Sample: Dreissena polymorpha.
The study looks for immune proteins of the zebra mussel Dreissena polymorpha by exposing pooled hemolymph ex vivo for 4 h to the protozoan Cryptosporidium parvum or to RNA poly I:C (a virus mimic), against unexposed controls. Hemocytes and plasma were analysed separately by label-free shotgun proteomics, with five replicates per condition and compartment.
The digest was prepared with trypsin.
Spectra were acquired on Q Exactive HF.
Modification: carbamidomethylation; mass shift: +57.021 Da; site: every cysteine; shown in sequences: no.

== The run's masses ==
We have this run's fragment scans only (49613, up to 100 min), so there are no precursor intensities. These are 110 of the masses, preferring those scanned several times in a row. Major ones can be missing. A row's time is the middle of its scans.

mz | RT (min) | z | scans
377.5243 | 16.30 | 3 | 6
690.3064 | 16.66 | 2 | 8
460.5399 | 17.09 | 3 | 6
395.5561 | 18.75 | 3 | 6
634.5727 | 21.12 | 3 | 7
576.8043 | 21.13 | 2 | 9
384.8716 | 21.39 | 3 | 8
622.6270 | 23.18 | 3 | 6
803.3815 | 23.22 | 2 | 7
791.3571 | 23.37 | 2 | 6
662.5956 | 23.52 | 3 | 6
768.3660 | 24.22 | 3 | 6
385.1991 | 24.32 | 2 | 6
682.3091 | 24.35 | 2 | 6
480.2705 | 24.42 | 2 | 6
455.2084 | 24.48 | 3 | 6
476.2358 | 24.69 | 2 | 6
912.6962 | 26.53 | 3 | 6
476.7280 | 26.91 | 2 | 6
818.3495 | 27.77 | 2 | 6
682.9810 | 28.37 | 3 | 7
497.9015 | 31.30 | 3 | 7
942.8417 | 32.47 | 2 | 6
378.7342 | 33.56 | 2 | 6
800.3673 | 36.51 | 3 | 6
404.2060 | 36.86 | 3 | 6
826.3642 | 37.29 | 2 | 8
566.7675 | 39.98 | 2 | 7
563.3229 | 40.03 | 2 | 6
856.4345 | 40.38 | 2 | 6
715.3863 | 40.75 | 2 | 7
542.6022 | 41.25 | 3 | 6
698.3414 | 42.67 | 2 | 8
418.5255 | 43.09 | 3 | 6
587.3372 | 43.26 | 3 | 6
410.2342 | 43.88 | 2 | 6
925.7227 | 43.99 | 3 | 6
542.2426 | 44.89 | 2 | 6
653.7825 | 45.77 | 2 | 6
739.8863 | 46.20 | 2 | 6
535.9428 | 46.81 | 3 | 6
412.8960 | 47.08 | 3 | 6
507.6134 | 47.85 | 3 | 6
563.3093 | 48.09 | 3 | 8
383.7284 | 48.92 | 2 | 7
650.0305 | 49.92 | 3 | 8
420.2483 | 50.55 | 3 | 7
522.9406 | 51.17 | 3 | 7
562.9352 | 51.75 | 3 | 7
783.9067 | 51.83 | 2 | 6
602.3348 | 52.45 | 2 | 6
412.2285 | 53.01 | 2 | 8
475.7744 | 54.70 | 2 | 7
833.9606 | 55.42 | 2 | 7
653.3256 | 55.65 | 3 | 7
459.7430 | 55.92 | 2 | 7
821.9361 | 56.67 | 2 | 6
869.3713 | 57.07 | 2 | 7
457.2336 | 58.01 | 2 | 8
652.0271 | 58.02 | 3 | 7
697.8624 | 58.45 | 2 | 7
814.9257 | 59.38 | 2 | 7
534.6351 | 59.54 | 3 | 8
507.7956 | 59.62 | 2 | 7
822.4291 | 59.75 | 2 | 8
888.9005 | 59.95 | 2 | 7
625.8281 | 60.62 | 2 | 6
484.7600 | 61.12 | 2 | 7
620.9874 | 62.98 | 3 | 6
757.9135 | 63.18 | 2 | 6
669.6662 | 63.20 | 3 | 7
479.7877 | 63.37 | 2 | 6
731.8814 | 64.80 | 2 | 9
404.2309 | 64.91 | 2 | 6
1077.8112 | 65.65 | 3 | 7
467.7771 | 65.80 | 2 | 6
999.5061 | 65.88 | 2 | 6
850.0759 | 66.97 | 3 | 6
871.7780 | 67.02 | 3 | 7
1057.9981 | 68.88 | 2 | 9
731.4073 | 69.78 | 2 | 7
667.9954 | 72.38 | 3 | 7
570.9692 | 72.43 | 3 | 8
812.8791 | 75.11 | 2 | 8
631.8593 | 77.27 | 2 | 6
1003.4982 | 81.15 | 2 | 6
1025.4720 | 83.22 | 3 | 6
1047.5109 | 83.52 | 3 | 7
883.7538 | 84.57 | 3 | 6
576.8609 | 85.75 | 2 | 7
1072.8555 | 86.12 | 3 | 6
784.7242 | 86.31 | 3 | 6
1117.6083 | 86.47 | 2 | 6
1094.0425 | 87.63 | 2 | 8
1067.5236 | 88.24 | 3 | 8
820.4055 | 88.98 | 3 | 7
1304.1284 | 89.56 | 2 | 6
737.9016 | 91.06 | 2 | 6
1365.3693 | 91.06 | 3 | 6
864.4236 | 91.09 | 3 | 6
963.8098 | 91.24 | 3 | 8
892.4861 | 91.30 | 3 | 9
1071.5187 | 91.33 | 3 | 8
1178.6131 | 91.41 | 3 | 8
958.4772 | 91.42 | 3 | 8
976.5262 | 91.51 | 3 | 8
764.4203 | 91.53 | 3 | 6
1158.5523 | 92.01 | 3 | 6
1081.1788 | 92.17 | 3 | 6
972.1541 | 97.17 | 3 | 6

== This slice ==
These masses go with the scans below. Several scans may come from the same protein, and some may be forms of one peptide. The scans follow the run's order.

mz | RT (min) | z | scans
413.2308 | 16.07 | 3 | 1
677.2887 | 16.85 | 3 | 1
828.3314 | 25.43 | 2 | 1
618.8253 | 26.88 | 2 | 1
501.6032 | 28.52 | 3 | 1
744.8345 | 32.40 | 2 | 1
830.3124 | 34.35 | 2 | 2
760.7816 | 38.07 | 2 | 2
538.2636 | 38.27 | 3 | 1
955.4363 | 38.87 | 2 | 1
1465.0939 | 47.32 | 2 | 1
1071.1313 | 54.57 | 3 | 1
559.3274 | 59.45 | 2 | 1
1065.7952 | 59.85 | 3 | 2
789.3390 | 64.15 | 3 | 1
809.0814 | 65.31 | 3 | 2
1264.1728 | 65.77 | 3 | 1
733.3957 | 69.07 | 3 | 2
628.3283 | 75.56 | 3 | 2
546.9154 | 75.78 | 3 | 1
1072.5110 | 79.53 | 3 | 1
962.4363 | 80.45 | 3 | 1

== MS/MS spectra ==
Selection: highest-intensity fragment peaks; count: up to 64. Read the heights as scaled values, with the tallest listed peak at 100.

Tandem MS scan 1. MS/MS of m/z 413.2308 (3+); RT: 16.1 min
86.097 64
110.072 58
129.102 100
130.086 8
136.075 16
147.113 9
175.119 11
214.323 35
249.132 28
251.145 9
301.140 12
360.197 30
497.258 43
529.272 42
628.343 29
Candidate sequences:
* SGRVEVLHQGR | 0.99
Source protein: SRCR domain-containing protein (DPMN_034080, A0A9D4M6V2)
Annotation: Imm-L/I = 86.097 | Imm-H = 110.072 | y4 = 497.258 | b5 = 529.272 | y3 = 360.197 | b6 = 628.343 | y4^2+ = 249.132 | y1 = 175.119

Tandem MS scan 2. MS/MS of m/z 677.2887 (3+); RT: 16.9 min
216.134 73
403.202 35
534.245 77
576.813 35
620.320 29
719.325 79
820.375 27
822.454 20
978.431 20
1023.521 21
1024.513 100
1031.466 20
Candidate sequences:
* SKQTNM[Oxidation]CDAGTTNAMNGGR | 0.90
Source protein: EGF-like domain-containing protein (DPMN_004896, A0A9D4MSG1)
Annotation: y7 = 719.325 | y5 = 534.245 | b2 = 216.134 | y4 = 403.202 | y8 = 820.375 | y11-H2O = 1031.466 | y10 = 978.431

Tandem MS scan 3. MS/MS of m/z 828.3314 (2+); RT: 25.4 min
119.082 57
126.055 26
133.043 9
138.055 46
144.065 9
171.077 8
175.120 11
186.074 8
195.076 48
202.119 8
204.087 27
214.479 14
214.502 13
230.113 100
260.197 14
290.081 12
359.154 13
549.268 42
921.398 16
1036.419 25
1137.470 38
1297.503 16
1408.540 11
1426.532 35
Candidate sequences:
* TQECTDENECELK | 0.99
Source protein: EGF-like domain-containing protein (DPMN_004896, A0A9D4MSG1)
Annotation: b2 = 230.113 | y4 = 549.268 | y9 = 1137.470 | y11 = 1426.532 | y8 = 1036.419 | y7 = 921.398 | y10 = 1297.503 | y2 = 260.197 | b3 = 359.154 | int EC = 290.081 | y11-H2O = 1408.540 | Imm-C(cam) = 133.043 | a2 = 202.119

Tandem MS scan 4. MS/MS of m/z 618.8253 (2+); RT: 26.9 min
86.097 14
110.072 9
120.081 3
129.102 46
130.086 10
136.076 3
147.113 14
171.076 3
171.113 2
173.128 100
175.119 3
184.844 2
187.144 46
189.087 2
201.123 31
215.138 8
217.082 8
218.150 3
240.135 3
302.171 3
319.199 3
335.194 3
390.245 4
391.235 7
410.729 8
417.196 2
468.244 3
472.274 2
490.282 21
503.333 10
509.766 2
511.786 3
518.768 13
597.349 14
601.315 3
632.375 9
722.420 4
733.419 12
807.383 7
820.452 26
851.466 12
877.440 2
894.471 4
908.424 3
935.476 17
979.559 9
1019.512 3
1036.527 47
Candidate sequences:
* SITDSTELSRK | 0.99
Source protein: Dyp-type peroxidase C-terminal domain-containing protein (DPMN_065845, A0A9D4BSD4)
Annotation: a2 = 173.128 | y9 = 1036.527 | y1-H2O = 129.102 | int IT-CO = 187.144 | b2 = 201.123 | y7 = 820.452 | y8 = 935.476 | y1 = 147.113 | Imm-L/I = 86.097 | y9^2+ = 518.768 | y6 = 733.419 | y4 = 503.333 | y1-NH3 = 130.086 | y5 = 632.375 | int TD = 217.082 | int IT = 215.138 | y7^2+ = 410.729 | y3 = 390.245 | int ST-H2O = 171.076 | b3 = 302.171 | y8^2+ = 468.244 | b4 = 417.196 | y9-H2O^2+ = 509.766 | int ST = 189.087

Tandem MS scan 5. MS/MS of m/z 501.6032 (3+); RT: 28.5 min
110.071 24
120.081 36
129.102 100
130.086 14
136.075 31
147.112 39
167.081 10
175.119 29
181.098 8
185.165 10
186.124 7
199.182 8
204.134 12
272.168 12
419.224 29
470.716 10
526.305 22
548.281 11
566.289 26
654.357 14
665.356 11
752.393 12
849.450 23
Candidate sequences:
* AGKPTAQPSVFSQGK | 0.99
Source protein: Dyp-type peroxidase C-terminal domain-containing protein (DPMN_065845, A0A9D4BSD4)
Annotation: y1-H2O = 129.102 | y1 = 147.112 | b3-H2O^2+ = 120.081 | y4 = 419.224 | y5 = 566.289 | y8 = 849.450 | b6 = 526.305 | y1-NH3 = 130.086 | b7 = 654.357 | y2 = 204.134 | y7 = 752.393 | y6 = 665.356 | y5-H2O = 548.281 | y2-H2O = 186.124

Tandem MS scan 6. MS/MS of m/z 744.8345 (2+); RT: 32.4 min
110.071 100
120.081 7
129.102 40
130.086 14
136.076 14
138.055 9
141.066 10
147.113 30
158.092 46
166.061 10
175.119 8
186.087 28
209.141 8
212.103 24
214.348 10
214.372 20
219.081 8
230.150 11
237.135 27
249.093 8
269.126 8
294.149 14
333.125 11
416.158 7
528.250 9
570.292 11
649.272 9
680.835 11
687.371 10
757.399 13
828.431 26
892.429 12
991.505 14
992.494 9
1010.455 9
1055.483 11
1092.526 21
Candidate sequences:
* NAM[Oxidation]TYAHNYLM[Oxidation]K | 0.99
Source protein: Actin-modulator (DPMN_121119, A0A9D4GPX7)
Annotation: Imm-H = 110.071 | a2 = 158.092 | y1-H2O = 129.102 | y1 = 147.113 | b2 = 186.087 | y7-CH4SO = 828.431 | y2 = 294.149 | Imm-Y = 136.076 | y1-NH3 = 130.086 | y6-CH4SO = 757.399 | y7 = 892.429 | y4 = 570.292 | b3 = 333.125 | y2-CH4SO = 230.150 | y8 = 1055.483 | y8^2+ = 528.250 | int AM[Oxidation] = 219.081 | b4-H2O = 416.158

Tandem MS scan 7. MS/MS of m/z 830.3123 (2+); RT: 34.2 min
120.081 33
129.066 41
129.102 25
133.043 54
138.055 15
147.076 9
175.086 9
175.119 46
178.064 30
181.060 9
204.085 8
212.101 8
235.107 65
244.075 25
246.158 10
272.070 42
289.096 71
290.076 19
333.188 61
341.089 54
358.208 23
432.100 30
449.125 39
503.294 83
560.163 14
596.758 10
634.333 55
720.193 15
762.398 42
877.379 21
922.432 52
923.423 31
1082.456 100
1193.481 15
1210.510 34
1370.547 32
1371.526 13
Candidate sequences:
* ECCQCCQMGLSAR | 0.99
Source protein: EGF-like domain-containing protein (DPMN_004896, A0A9D4MSG1)
Annotation: y9 = 1082.456 | y5 = 503.294 | int CQ = 289.096 | y3 = 333.188 | y6 = 634.333 | Imm-C(cam) = 133.043 | y8 = 922.432 | y1 = 175.119 | b2-H2O = 272.070 | y7 = 762.398 | int CCQ = 449.125 | y10 = 1210.510 | y11 = 1370.547 | b3-H2O = 432.100 | b2 = 290.076 | y10-NH3 = 1193.481 | b5-H2O = 720.193 | b4-H2O = 560.163 | y2 = 246.158 | y10-H2O^2+ = 596.758

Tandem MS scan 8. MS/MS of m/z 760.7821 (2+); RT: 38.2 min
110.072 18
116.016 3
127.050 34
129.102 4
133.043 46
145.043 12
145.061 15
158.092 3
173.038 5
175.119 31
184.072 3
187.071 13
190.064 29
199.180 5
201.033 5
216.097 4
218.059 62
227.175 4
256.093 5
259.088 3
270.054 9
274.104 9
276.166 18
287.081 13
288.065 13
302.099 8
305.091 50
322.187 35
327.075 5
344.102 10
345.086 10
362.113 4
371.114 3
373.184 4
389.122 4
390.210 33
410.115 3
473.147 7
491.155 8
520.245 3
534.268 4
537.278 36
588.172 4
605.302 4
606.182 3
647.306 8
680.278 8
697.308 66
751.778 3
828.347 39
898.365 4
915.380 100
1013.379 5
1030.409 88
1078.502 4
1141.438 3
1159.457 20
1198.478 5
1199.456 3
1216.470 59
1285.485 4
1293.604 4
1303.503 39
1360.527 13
Candidate sequences:
* CGSGEDSMCFNTR | 0.99
Source protein: EGF-like domain-containing protein (DPMN_004896, A0A9D4MSG1)
Annotation: y7 = 915.380 | y8 = 1030.409 | y5 = 697.308 | b2 = 218.059 | y10 = 1216.470 | b3 = 305.091 | a1 = 133.043 | y6 = 828.347 | y11 = 1303.503 | y4 = 537.278 | int GS-H2O = 127.050 | y3 = 390.210 | y1 = 175.119 | a2 = 190.064 | y9 = 1159.457 | y2 = 276.166 | int GS = 145.061 | int GE = 187.071 | b3-H2O = 287.081 | y12 = 1360.527 | b4-H2O = 344.102 | int SGE = 274.104 | b5 = 491.155 | y5-NH3 = 680.278 | int GED = 302.099 | b5-H2O = 473.147 | int SGE-H2O = 256.093 | y8-NH3 = 1013.379 | y3-NH3 = 373.184 | b6-H2O = 588.172 | int NT = 216.097 | y11-H2O = 1285.485 | b4 = 362.113 | y9-H2O = 1141.438 | precursor-H2O^2+ = 751.778 | y1-NH3 = 158.092 | y10-NH3 = 1199.456 | b6 = 606.182

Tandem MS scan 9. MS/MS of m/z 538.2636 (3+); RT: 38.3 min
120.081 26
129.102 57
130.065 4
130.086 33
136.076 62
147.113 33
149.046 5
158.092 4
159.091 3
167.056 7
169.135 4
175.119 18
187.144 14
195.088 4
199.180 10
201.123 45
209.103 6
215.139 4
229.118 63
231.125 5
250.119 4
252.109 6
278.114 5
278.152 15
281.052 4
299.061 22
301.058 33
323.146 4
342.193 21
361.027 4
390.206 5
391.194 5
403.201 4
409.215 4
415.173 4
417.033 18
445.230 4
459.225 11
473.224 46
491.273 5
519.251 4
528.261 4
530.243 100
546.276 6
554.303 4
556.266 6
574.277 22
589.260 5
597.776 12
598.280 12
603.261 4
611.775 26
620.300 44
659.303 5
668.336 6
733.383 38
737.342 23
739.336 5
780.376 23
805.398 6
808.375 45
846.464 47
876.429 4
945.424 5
Candidate sequences:
* RNAMTYAHNYLMK | 0.99
Source protein: Actin-modulator (DPMN_121119, A0A9D4GPX7)
Annotation: b9^2+ = 530.243 | Imm-Y = 136.076 | y1-H2O = 129.102 | b4 = 473.224 | b7 = 808.375 | y1 = 147.113 | y1-NH3 = 130.086 | b10^2+ = 611.775 | a7 = 780.376 | b6 = 737.342 | b5 = 574.277 | b3 = 342.193 | y2 = 278.152 | y5 = 668.336 | b5-H2O = 556.266 | int HN = 252.109 | a5 = 546.276 | int AH = 209.103 | y6 = 805.398 | int NY = 278.114 | int NYL = 391.194 | b8 = 945.424 | b11-H2O^2+ = 659.303 | y6^2+ = 403.201 | b10-NH3^2+ = 603.261 | y7 = 876.429 | int HNY = 415.173 | y4 = 554.303 | int AHN = 323.146 | a4 = 445.230 | int NY-CO = 250.119

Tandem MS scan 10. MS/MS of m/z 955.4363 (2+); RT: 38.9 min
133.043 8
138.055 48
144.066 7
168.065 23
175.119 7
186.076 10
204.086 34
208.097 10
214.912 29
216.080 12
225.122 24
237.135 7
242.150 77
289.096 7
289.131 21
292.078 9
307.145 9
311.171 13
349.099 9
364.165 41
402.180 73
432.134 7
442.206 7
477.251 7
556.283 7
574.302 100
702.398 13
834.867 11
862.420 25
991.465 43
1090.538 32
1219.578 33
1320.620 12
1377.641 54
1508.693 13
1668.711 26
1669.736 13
Candidate sequences:
* LQCMGTEVECKPIGCK | 0.75
* something else | 0.25
Annotation: y5 = 574.302 | b2 = 242.150 | b3 = 402.180 | y12 = 1377.641 | y8 = 991.465 | y3 = 364.165 | y10 = 1219.578 | y9 = 1090.538 | y14 = 1668.711 | y7 = 862.420 | b2-NH3 = 225.122 | y2-H2O = 289.131 | y13 = 1508.693 | y6 = 702.398 | y11 = 1320.620 | y14^2+ = 834.867 | int CMG = 349.099 | int CM = 292.078 | y2 = 307.145 | Imm-C(cam) = 133.043 | int QC = 289.096 | y4 = 477.251

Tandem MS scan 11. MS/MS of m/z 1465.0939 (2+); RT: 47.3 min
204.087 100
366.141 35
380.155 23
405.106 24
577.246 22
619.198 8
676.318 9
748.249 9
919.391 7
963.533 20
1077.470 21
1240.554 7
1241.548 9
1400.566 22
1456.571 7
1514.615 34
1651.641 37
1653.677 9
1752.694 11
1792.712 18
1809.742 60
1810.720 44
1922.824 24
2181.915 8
Candidate sequences:
* CEDVDECVIGTHNCYGTNEVCQNR | 0.90
Source protein: EGF-like domain-containing protein (DPMN_004896, A0A9D4MSG1)
Annotation: y15 = 1809.742 | y13 = 1651.641 | y12 = 1514.615 | y16 = 1922.824 | b3 = 405.106 | y4 = 577.246 | y11 = 1400.566 | y9 = 1077.470 | y15-NH3 = 1792.712 | y14 = 1752.694 | y10 isotope = 1241.548 | y5 = 676.318 | b6 = 748.249 | b5 = 619.198 | y18 = 2181.915 | y7 = 919.391 | precursor-NH3^2+ = 1456.571 | y10 = 1240.554

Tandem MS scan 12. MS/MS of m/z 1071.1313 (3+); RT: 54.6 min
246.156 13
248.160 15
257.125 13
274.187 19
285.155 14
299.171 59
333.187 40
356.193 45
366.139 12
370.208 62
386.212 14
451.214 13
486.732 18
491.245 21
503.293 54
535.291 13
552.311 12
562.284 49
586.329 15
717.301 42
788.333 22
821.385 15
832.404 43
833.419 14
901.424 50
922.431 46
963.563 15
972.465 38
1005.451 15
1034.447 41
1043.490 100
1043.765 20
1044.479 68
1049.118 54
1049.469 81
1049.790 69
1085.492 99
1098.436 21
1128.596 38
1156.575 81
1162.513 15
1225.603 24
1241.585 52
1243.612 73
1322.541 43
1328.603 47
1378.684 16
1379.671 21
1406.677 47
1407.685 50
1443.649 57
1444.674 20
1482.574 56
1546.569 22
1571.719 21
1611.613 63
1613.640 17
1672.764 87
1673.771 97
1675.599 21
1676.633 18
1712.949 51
Candidate sequences:
* CAVRDDALAALSYKECCQCCQM[Oxidation]GLSAR selected as M+2 | 0.99
Source protein: EGF-like domain-containing protein (DPMN_004896, A0A9D4MSG1)
Annotation: b10 = 1043.490 | b11 = 1156.575 | b12 = 1243.612 | y13-CH4SO = 1611.613 | y12-CH4SO = 1482.574 | y5 = 503.293 | b8 = 901.424 | b13 isotope = 1407.685 | b13 = 1406.677 | y11-CH4SO = 1322.541 | b15^2+ = 832.404 | b6 = 717.301 | y9-CH4SO = 1034.447 | y3 = 333.187 | b9 = 972.465 | b12-H2O = 1225.603 | y12 = 1546.569 | b7 = 788.333 | y13 = 1675.599 | y9 = 1098.436 | b9^2+ = 486.732 | a13 = 1378.684 | y10-CH4SO = 1162.513 | y6-CH4SO = 586.329 | b8^2+ = 451.214 | y2 = 246.156

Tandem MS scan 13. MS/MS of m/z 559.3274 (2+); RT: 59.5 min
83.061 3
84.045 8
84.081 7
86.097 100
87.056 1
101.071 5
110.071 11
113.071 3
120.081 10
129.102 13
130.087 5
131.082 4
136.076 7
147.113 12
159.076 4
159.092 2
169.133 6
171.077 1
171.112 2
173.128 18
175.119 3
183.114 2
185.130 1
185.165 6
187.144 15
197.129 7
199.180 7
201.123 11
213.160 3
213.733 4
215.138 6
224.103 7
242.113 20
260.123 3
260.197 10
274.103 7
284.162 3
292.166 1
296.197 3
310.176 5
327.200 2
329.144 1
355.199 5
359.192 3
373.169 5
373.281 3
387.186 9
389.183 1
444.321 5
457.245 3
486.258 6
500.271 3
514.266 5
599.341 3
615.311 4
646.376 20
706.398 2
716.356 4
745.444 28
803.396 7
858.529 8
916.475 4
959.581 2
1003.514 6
Candidate sequences:
* ASTLVSDAILK | 0.99
Source protein: C1q domain-containing protein (DPMN_133726, A0A9D4FYG7)
Annotation: Imm-L/I = 86.097 | y7 = 745.444 | y6 = 646.376 | b3-H2O = 242.113 | int TL-CO = 187.144 | y1-H2O = 129.102 | y1 = 147.113 | y2 = 260.197 | int SDAI = 387.186 | y8 = 858.529 | Imm-K-NH3 = 84.081 | int TL-H2O = 197.129 | int SDA = 274.103 | int TL = 215.138 | int LV-CO = 185.165 | int VSDA = 373.169 | y1-NH3 = 130.087 | b4-H2O = 355.199 | y4 = 444.321 | a2 = 131.082 | b2 = 159.076 | b3 = 260.123 | int LV = 213.160 | y3 = 373.281 | y9 = 959.581 | int AI = 185.130

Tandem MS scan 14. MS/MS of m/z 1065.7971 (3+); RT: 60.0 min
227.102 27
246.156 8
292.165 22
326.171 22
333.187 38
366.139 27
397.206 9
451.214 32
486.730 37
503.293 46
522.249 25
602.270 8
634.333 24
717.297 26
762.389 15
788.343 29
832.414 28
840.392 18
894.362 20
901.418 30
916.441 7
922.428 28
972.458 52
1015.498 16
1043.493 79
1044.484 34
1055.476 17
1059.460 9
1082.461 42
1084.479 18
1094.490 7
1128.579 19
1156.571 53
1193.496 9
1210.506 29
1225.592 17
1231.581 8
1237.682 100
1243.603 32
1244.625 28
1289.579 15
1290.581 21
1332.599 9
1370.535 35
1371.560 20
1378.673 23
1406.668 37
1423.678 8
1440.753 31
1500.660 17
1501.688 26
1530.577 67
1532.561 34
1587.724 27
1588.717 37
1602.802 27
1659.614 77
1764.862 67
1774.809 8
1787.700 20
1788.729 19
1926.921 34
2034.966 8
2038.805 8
Candidate sequences:
* CAVRDDALAALSYKECCQCCQMGLSAR selected as M+2 | 0.99
Source protein: EGF-like domain-containing protein (DPMN_004896, A0A9D4MSG1)
Annotation: b10 = 1043.493 | y13 = 1659.614 | y12 = 1530.577 | b11 = 1156.571 | b9 = 972.458 | y5 = 503.293 | y9 = 1082.461 | y3 = 333.187 | b9^2+ = 486.730 | b13 = 1406.668 | y11 = 1370.535 | b8^2+ = 451.214 | b12 = 1243.603 | b8 = 901.418 | y10 = 1210.506 | b7 = 788.343 | y8 = 922.428 | b15^2+ = 832.414 | b6 = 717.297 | b10^2+ = 522.249 | y6 = 634.333 | a13 = 1378.673 | int YK = 292.165 | y14^2+ = 894.362 | y14 = 1787.700 | a11 = 1128.579 | b12-H2O = 1225.592 | a10 = 1015.498 | y7 = 762.389 | precursor-NH3^3+ = 1059.460 | y10-NH3 = 1193.496 | y2 = 246.156 | b5 = 602.270

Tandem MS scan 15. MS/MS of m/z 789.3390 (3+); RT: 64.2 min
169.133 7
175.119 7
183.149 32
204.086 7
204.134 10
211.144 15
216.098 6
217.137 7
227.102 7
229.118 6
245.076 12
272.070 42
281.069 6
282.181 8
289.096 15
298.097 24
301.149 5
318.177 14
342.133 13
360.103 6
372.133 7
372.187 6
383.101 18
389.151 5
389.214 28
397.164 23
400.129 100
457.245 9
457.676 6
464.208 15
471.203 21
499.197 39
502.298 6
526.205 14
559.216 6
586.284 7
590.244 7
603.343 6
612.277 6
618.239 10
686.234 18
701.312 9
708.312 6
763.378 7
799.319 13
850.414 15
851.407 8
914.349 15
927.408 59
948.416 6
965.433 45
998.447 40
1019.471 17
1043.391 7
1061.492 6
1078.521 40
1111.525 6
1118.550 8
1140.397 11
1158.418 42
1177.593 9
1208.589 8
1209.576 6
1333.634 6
Candidate sequences:
* CHVECLDEDPIAPEDEFYK | 0.99
Source protein: Actin-modulator (DPMN_121119, A0A9D4GPX7)
Annotation: y7 = 927.408 | b9 = 1158.418 | y8 = 998.447 | b2 = 298.097 | b3 = 397.164 | b5 = 686.234 | b7 = 914.349 | y7^2+ = 464.208 | b4 = 526.205 | b6 = 799.319 | b9-H2O = 1140.397 | int PEDEF = 618.239 | y3 = 457.245 | y5 = 701.312 | y10 = 1208.589 | int PIA = 282.181 | y4 = 586.284 | b8 = 1043.391 | b7^2+ = 457.676 | y9 = 1111.525 | int DED = 360.103 | int VEC = 389.151

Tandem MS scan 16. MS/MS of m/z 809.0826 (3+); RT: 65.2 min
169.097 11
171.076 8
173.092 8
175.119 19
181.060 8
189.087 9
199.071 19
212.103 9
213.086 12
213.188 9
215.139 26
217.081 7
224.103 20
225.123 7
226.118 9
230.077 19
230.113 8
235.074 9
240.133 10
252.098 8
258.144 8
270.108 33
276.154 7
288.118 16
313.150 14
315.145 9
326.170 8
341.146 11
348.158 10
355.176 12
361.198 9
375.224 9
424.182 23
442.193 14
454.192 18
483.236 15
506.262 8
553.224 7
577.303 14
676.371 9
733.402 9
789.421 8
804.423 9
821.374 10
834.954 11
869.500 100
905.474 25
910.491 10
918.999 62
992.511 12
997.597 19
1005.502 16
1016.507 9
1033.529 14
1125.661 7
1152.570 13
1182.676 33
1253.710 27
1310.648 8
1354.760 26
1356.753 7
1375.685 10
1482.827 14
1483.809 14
Candidate sequences:
* ESAATEPAWQTAGQKPGLQIWR | 0.99
Source protein: a variant or close relative of Actin-modulator (DPMN_121119, A0A9D4GPX7)
Annotation: y7 = 869.500 | y16^2+ = 918.999 | b3-H2O = 270.108 | y10 = 1182.676 | y11 = 1253.710 | y12 = 1354.760 | b2-H2O = 199.071 | y8 = 997.597 | y1 = 175.119 | b3 = 288.118 | int PAWQ = 483.236 | y13 = 1482.827 | b5-H2O = 442.193 | int PAW = 355.176 | y14^2+ = 834.954 | int PA = 169.097 | b4-H2O = 341.146 | y16-NH3^2+ = 910.491 | int QT-H2O = 212.103 | y13-NH3^2+ = 733.402 | a2 = 189.087 | int WQ = 315.145 | y2 = 361.198 | int QT = 230.113 | int AT = 173.092 | y9 = 1125.661 | b2 = 217.081
Apparently also in the isolation window: ELGGDLQTQVAMVEK (2+, m/z 809.41): y2 = 276.154 | y3 = 375.224 | y4 = 506.262 | y5 = 577.303 | y6 = 676.371 | y8 = 905.474 | y9 = 1033.529 | y13 = 1375.685

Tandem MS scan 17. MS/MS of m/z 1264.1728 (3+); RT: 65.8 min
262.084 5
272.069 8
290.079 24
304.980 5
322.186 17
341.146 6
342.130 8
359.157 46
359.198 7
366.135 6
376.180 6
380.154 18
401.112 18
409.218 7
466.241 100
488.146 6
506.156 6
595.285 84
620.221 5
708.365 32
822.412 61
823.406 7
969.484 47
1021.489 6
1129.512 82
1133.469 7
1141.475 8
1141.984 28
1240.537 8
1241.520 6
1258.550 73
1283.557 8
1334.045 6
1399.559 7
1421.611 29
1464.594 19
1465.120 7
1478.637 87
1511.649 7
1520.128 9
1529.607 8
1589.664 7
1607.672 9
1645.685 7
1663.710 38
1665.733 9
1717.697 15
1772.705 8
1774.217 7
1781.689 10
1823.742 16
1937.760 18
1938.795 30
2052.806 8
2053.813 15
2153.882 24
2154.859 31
Candidate sequences:
* TQECTDENECELKTDNCGQGYECFNIEGSFR | 0.99
Source protein: EGF-like domain-containing protein (DPMN_004896, A0A9D4MSG1)
Annotation: y4 = 466.241 | y12 = 1478.637 | y5 = 595.285 | y9 = 1129.512 | y10 = 1258.550 | y7 = 822.412 | y8 = 969.484 | b3 = 359.157 | y14 = 1663.710 | y6 = 708.365 | y11 = 1421.611 | int EC = 290.079 | y18 = 2153.882 | y16 = 1937.760 | y2 = 322.186 | y15 = 1823.742 | y17 isotope = 2053.813 | y25-NH3^2+ = 1520.128 | y17 = 2052.806 | y10-H2O = 1240.537 | y19^2+ = 1141.475 | int EC-H2O = 272.069 | b3-NH3 = 342.130 | y29-NH3^2+ = 1772.705 | y13-NH3 = 1589.664 | y3 = 409.218 | y14-H2O = 1645.685 | y22-NH3^2+ = 1334.045 | y10-NH3 = 1241.520 | int ECTD = 506.156 | b3-H2O = 341.146 | int CT = 262.084

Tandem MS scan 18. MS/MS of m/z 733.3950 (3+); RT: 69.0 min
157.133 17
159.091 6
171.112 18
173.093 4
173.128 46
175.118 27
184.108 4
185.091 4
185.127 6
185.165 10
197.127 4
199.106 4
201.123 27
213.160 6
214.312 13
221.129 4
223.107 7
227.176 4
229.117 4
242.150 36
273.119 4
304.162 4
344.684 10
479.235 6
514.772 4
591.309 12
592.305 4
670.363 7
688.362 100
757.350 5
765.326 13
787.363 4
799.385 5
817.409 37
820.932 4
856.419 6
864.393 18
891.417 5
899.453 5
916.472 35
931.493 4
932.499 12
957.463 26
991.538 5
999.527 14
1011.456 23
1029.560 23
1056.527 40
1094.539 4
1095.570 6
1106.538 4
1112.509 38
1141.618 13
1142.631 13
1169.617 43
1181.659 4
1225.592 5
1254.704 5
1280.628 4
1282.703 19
Candidate sequences:
* TVEELNRDVILVEPSSLER | 0.99
Source protein: Adenosine deaminase (DPMN_046898, A0A9D4HYM2)
Annotation: y6 = 688.362 | a2 = 173.128 | b10 = 1169.617 | b9 = 1056.527 | y7 = 817.409 | y8 = 916.472 | b2 = 201.123 | y1 = 175.118 | b8 = 957.463 | y9 = 1029.560 | b11 = 1282.703 | y17^2+ = 999.527 | y10 = 1142.631 | a10 = 1141.618 | y5 = 591.309 | y6^2+ = 344.684 | int VI-CO = 185.165 | b8^2+ = 479.235 | int VI = 213.160 | y7-H2O = 799.385 | y8-NH3 = 899.453 | a11 = 1254.704 | int IL = 227.176 | y2 = 304.162 | int PS = 185.091 | int VE = 229.117

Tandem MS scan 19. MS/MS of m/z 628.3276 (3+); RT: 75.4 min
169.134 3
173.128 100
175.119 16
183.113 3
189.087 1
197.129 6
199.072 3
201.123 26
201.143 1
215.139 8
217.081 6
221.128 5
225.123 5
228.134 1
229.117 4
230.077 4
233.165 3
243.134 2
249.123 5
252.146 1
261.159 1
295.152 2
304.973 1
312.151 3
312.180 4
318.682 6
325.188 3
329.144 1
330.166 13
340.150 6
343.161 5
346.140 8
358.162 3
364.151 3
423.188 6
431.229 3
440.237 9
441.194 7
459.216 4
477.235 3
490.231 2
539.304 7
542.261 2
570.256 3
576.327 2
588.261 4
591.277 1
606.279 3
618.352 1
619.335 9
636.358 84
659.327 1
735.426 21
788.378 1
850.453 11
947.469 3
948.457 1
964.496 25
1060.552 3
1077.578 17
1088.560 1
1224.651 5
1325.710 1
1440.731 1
Candidate sequences:
* TVELDTFLNDVPVQHR | 0.99
Source protein: Actin-modulator (DPMN_121119, A0A9D4GPX7)
Annotation: a2 = 173.128 | y5 = 636.358 | b2 = 201.123 | y8 = 964.496 | y6 = 735.426 | y9 = 1077.578 | y1 = 175.119 | b3 = 330.166 | y7 = 850.453 | y3 = 440.237 | y5-NH3 = 619.335 | int EL-CO = 215.139 | int DTF-H2O = 346.140 | y4 = 539.304 | int VP = 197.129 | y5^2+ = 318.682 | int ELD-H2O = 340.150 | int DT = 217.081 | int EL-H2O = 225.123 | int TF-CO = 221.128 | y10 = 1224.651 | int LND = 343.161 | int TF = 249.123 | int VE = 229.117 | y2 = 312.180 | int ND = 230.077 | int DTF = 364.151 | int PVQ = 325.188 | int VP-CO = 169.134 | int FL-CO = 233.165 | y8-NH3 = 947.469 | b2-H2O = 183.113 | int DT-H2O = 199.072 | int LDTF = 477.235 | int ELD = 358.162 | y9-NH3 = 1060.552 | int FLND = 490.231 | int EL = 243.134 | y2-NH3 = 295.152 | int LN = 228.134 | int FL = 261.159 | int NDV = 329.144 | y12 = 1440.731 | b6 = 659.327 | b7-H2O = 788.378 | int DT-CO = 189.087

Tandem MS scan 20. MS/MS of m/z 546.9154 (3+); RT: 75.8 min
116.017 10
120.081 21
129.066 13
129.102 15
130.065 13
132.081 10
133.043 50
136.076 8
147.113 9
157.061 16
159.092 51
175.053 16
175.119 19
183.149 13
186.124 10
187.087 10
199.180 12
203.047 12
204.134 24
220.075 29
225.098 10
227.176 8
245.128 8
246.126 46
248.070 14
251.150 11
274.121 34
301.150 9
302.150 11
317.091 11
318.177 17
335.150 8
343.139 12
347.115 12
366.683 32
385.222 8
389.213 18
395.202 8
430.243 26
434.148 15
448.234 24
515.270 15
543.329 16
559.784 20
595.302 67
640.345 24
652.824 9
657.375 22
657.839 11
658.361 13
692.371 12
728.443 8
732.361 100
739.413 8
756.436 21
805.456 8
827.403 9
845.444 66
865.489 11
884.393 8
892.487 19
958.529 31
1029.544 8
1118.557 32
Candidate sequences:
* CSSWCIIHFLCR | 0.99
Source protein: Uncharacterized protein (DPMN_147992, A0A9D4FAZ6)
Annotation: y5 = 732.361 | y4 = 595.302 | y6 = 845.444 | Imm-W = 159.092 | a1 = 133.043 | int SW-CO = 246.126 | int SW = 274.121 | y5^2+ = 366.683 | y8 = 1118.557 | y7 = 958.529 | a2 = 220.075 | y3 = 448.234 | Imm-F = 120.081 | y8^2+ = 559.784 | y1 = 175.119 | int SWC = 434.148 | b2 = 248.070 | int II-CO = 199.180 | int WC = 347.115 | b3-H2O = 317.091 | int IH = 251.150 | y9^2+ = 652.824 | y2 = 335.150 | int II = 227.176

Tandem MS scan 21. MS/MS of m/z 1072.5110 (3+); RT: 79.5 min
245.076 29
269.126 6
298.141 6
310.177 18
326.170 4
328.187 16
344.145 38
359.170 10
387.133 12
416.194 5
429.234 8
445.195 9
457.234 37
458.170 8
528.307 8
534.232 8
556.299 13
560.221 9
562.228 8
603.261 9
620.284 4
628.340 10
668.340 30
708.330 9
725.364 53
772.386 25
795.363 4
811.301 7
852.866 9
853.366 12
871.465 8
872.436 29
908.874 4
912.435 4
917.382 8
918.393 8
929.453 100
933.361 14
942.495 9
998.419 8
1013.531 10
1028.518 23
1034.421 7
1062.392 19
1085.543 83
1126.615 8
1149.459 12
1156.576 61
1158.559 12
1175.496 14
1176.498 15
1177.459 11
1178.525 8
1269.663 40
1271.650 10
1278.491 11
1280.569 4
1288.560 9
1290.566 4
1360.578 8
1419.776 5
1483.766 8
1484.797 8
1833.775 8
Candidate sequences:
* LVDEVTDPTM[Oxidation]KDDNDEILAGVGFGPNFYK | 0.99
Source protein: Dyp-type peroxidase C-terminal domain-containing protein (DPMN_065845, A0A9D4BSD4)
Annotation: y8 = 929.453 | y10 = 1085.543 | y11 = 1156.576 | y6 = 725.364 | y12 = 1269.663 | int VDE = 344.145 | b4 = 457.234 | y5 = 668.340 | y7 = 872.436 | int DE = 245.076 | y9 = 1028.518 | y2 = 310.177 | b3 = 328.187 | b5 = 556.299 | b15^2+ isotope = 853.366 | int PNF = 359.170 | b15^2+ = 852.866 | int DEVT = 445.195 | y6-NH3 = 708.330 | a4 = 429.234 | b16^2+ = 917.382 | a5 = 528.307 | b16 = 1833.775 | int GPN = 269.126 | int FGPN = 416.194 | y8-NH3 = 912.435 | b16-NH3^2+ = 908.874 | b14^2+ = 795.363

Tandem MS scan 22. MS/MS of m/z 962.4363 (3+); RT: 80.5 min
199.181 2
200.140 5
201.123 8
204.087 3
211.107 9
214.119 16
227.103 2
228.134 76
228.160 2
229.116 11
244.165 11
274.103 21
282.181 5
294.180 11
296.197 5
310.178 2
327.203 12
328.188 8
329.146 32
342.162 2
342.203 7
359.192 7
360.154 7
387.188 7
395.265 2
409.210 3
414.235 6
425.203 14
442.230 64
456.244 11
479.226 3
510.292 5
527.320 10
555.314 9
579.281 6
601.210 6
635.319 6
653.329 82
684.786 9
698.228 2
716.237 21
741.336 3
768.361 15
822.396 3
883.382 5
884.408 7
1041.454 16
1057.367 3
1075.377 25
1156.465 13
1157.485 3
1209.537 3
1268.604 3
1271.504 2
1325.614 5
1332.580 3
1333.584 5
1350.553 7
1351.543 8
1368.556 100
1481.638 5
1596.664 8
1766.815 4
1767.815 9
Candidate sequences: none found

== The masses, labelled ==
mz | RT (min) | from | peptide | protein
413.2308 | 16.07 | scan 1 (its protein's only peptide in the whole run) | SGRVEVLHQGR | SRCR domain-containing protein (A0A9D4M6V2) (rests on one peptide)
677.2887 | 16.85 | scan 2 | SKQTNM[Oxidation]CDAGTTNAMNGGR | EGF-like domain-containing protein (A0A9D4MSG1)
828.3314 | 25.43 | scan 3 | TQECTDENECELK | EGF-like domain-containing protein (A0A9D4MSG1)
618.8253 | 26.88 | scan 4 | SITDSTELSRK | Dyp-type peroxidase C-terminal domain-containing protein (A0A9D4BSD4)
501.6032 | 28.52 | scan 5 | AGKPTAQPSVFSQGK | Dyp-type peroxidase C-terminal domain-containing protein (A0A9D4BSD4)
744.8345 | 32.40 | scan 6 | NAM[Oxidation]TYAHNYLM[Oxidation]K | Actin-modulator (A0A9D4GPX7)
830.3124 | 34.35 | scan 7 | ECCQCCQMGLSAR | EGF-like domain-containing protein (A0A9D4MSG1)
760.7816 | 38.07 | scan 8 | CGSGEDSMCFNTR | EGF-like domain-containing protein (A0A9D4MSG1)
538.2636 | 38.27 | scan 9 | RNAMTYAHNYLMK | Actin-modulator (A0A9D4GPX7)
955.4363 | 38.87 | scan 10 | LQCMGTEVECKPIGCK (uncertain) | -
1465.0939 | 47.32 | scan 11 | CEDVDECVIGTHNCYGTNEVCQNR | EGF-like domain-containing protein (A0A9D4MSG1)
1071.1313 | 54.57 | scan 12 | CAVRDDALAALSYKECCQCCQM[Oxidation]GLSAR selected as M+2 | EGF-like domain-containing protein (A0A9D4MSG1)
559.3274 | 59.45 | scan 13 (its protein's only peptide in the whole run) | ASTLVSDAILK | C1q domain-containing protein (A0A9D4FYG7) (rests on one peptide)
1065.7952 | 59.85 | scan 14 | CAVRDDALAALSYKECCQCCQMGLSAR selected as M+2 | EGF-like domain-containing protein (A0A9D4MSG1)
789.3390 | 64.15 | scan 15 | CHVECLDEDPIAPEDEFYK | Actin-modulator (A0A9D4GPX7)
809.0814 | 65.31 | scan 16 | ESAATEPAWQTAGQKPGLQIWR | a variant or close relative of Actin-modulator (A0A9D4GPX7)
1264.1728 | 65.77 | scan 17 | TQECTDENECELKTDNCGQGYECFNIEGSFR | EGF-like domain-containing protein (A0A9D4MSG1)
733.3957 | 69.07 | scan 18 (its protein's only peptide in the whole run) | TVEELNRDVILVEPSSLER | Adenosine deaminase (A0A9D4HYM2) (rests on one peptide)
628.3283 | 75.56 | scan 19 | TVELDTFLNDVPVQHR | Actin-modulator (A0A9D4GPX7)
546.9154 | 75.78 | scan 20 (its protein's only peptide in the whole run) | CSSWCIIHFLCR | Uncharacterized protein (A0A9D4FAZ6) (rests on one peptide)
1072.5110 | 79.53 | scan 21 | LVDEVTDPTM[Oxidation]KDDNDEILAGVGFGPNFYK | Dyp-type peroxidase C-terminal domain-containing protein (A0A9D4BSD4)
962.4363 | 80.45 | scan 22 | not assigned | -

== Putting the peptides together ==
- Scans 2, 3, 7, 8, 11, 12, 14 and 17: 7 peptides of EGF-like domain-containing protein (DPMN_004896, A0A9D4MSG1). These scans cover residues 72-117, 229-252, 317-347 and 608-620 of its 903 residues.
- Scans 4, 5 and 21: 3 peptides of Dyp-type peroxidase C-terminal domain-containing protein (DPMN_065845, A0A9D4BSD4). These scans cover residues 77-91, 120-148 and 279-289 of its 384 residues.
- Scans 6, 9, 15, 16 and 19: 5 peptides of Actin-modulator (DPMN_121119, A0A9D4GPX7) or of its close relatives.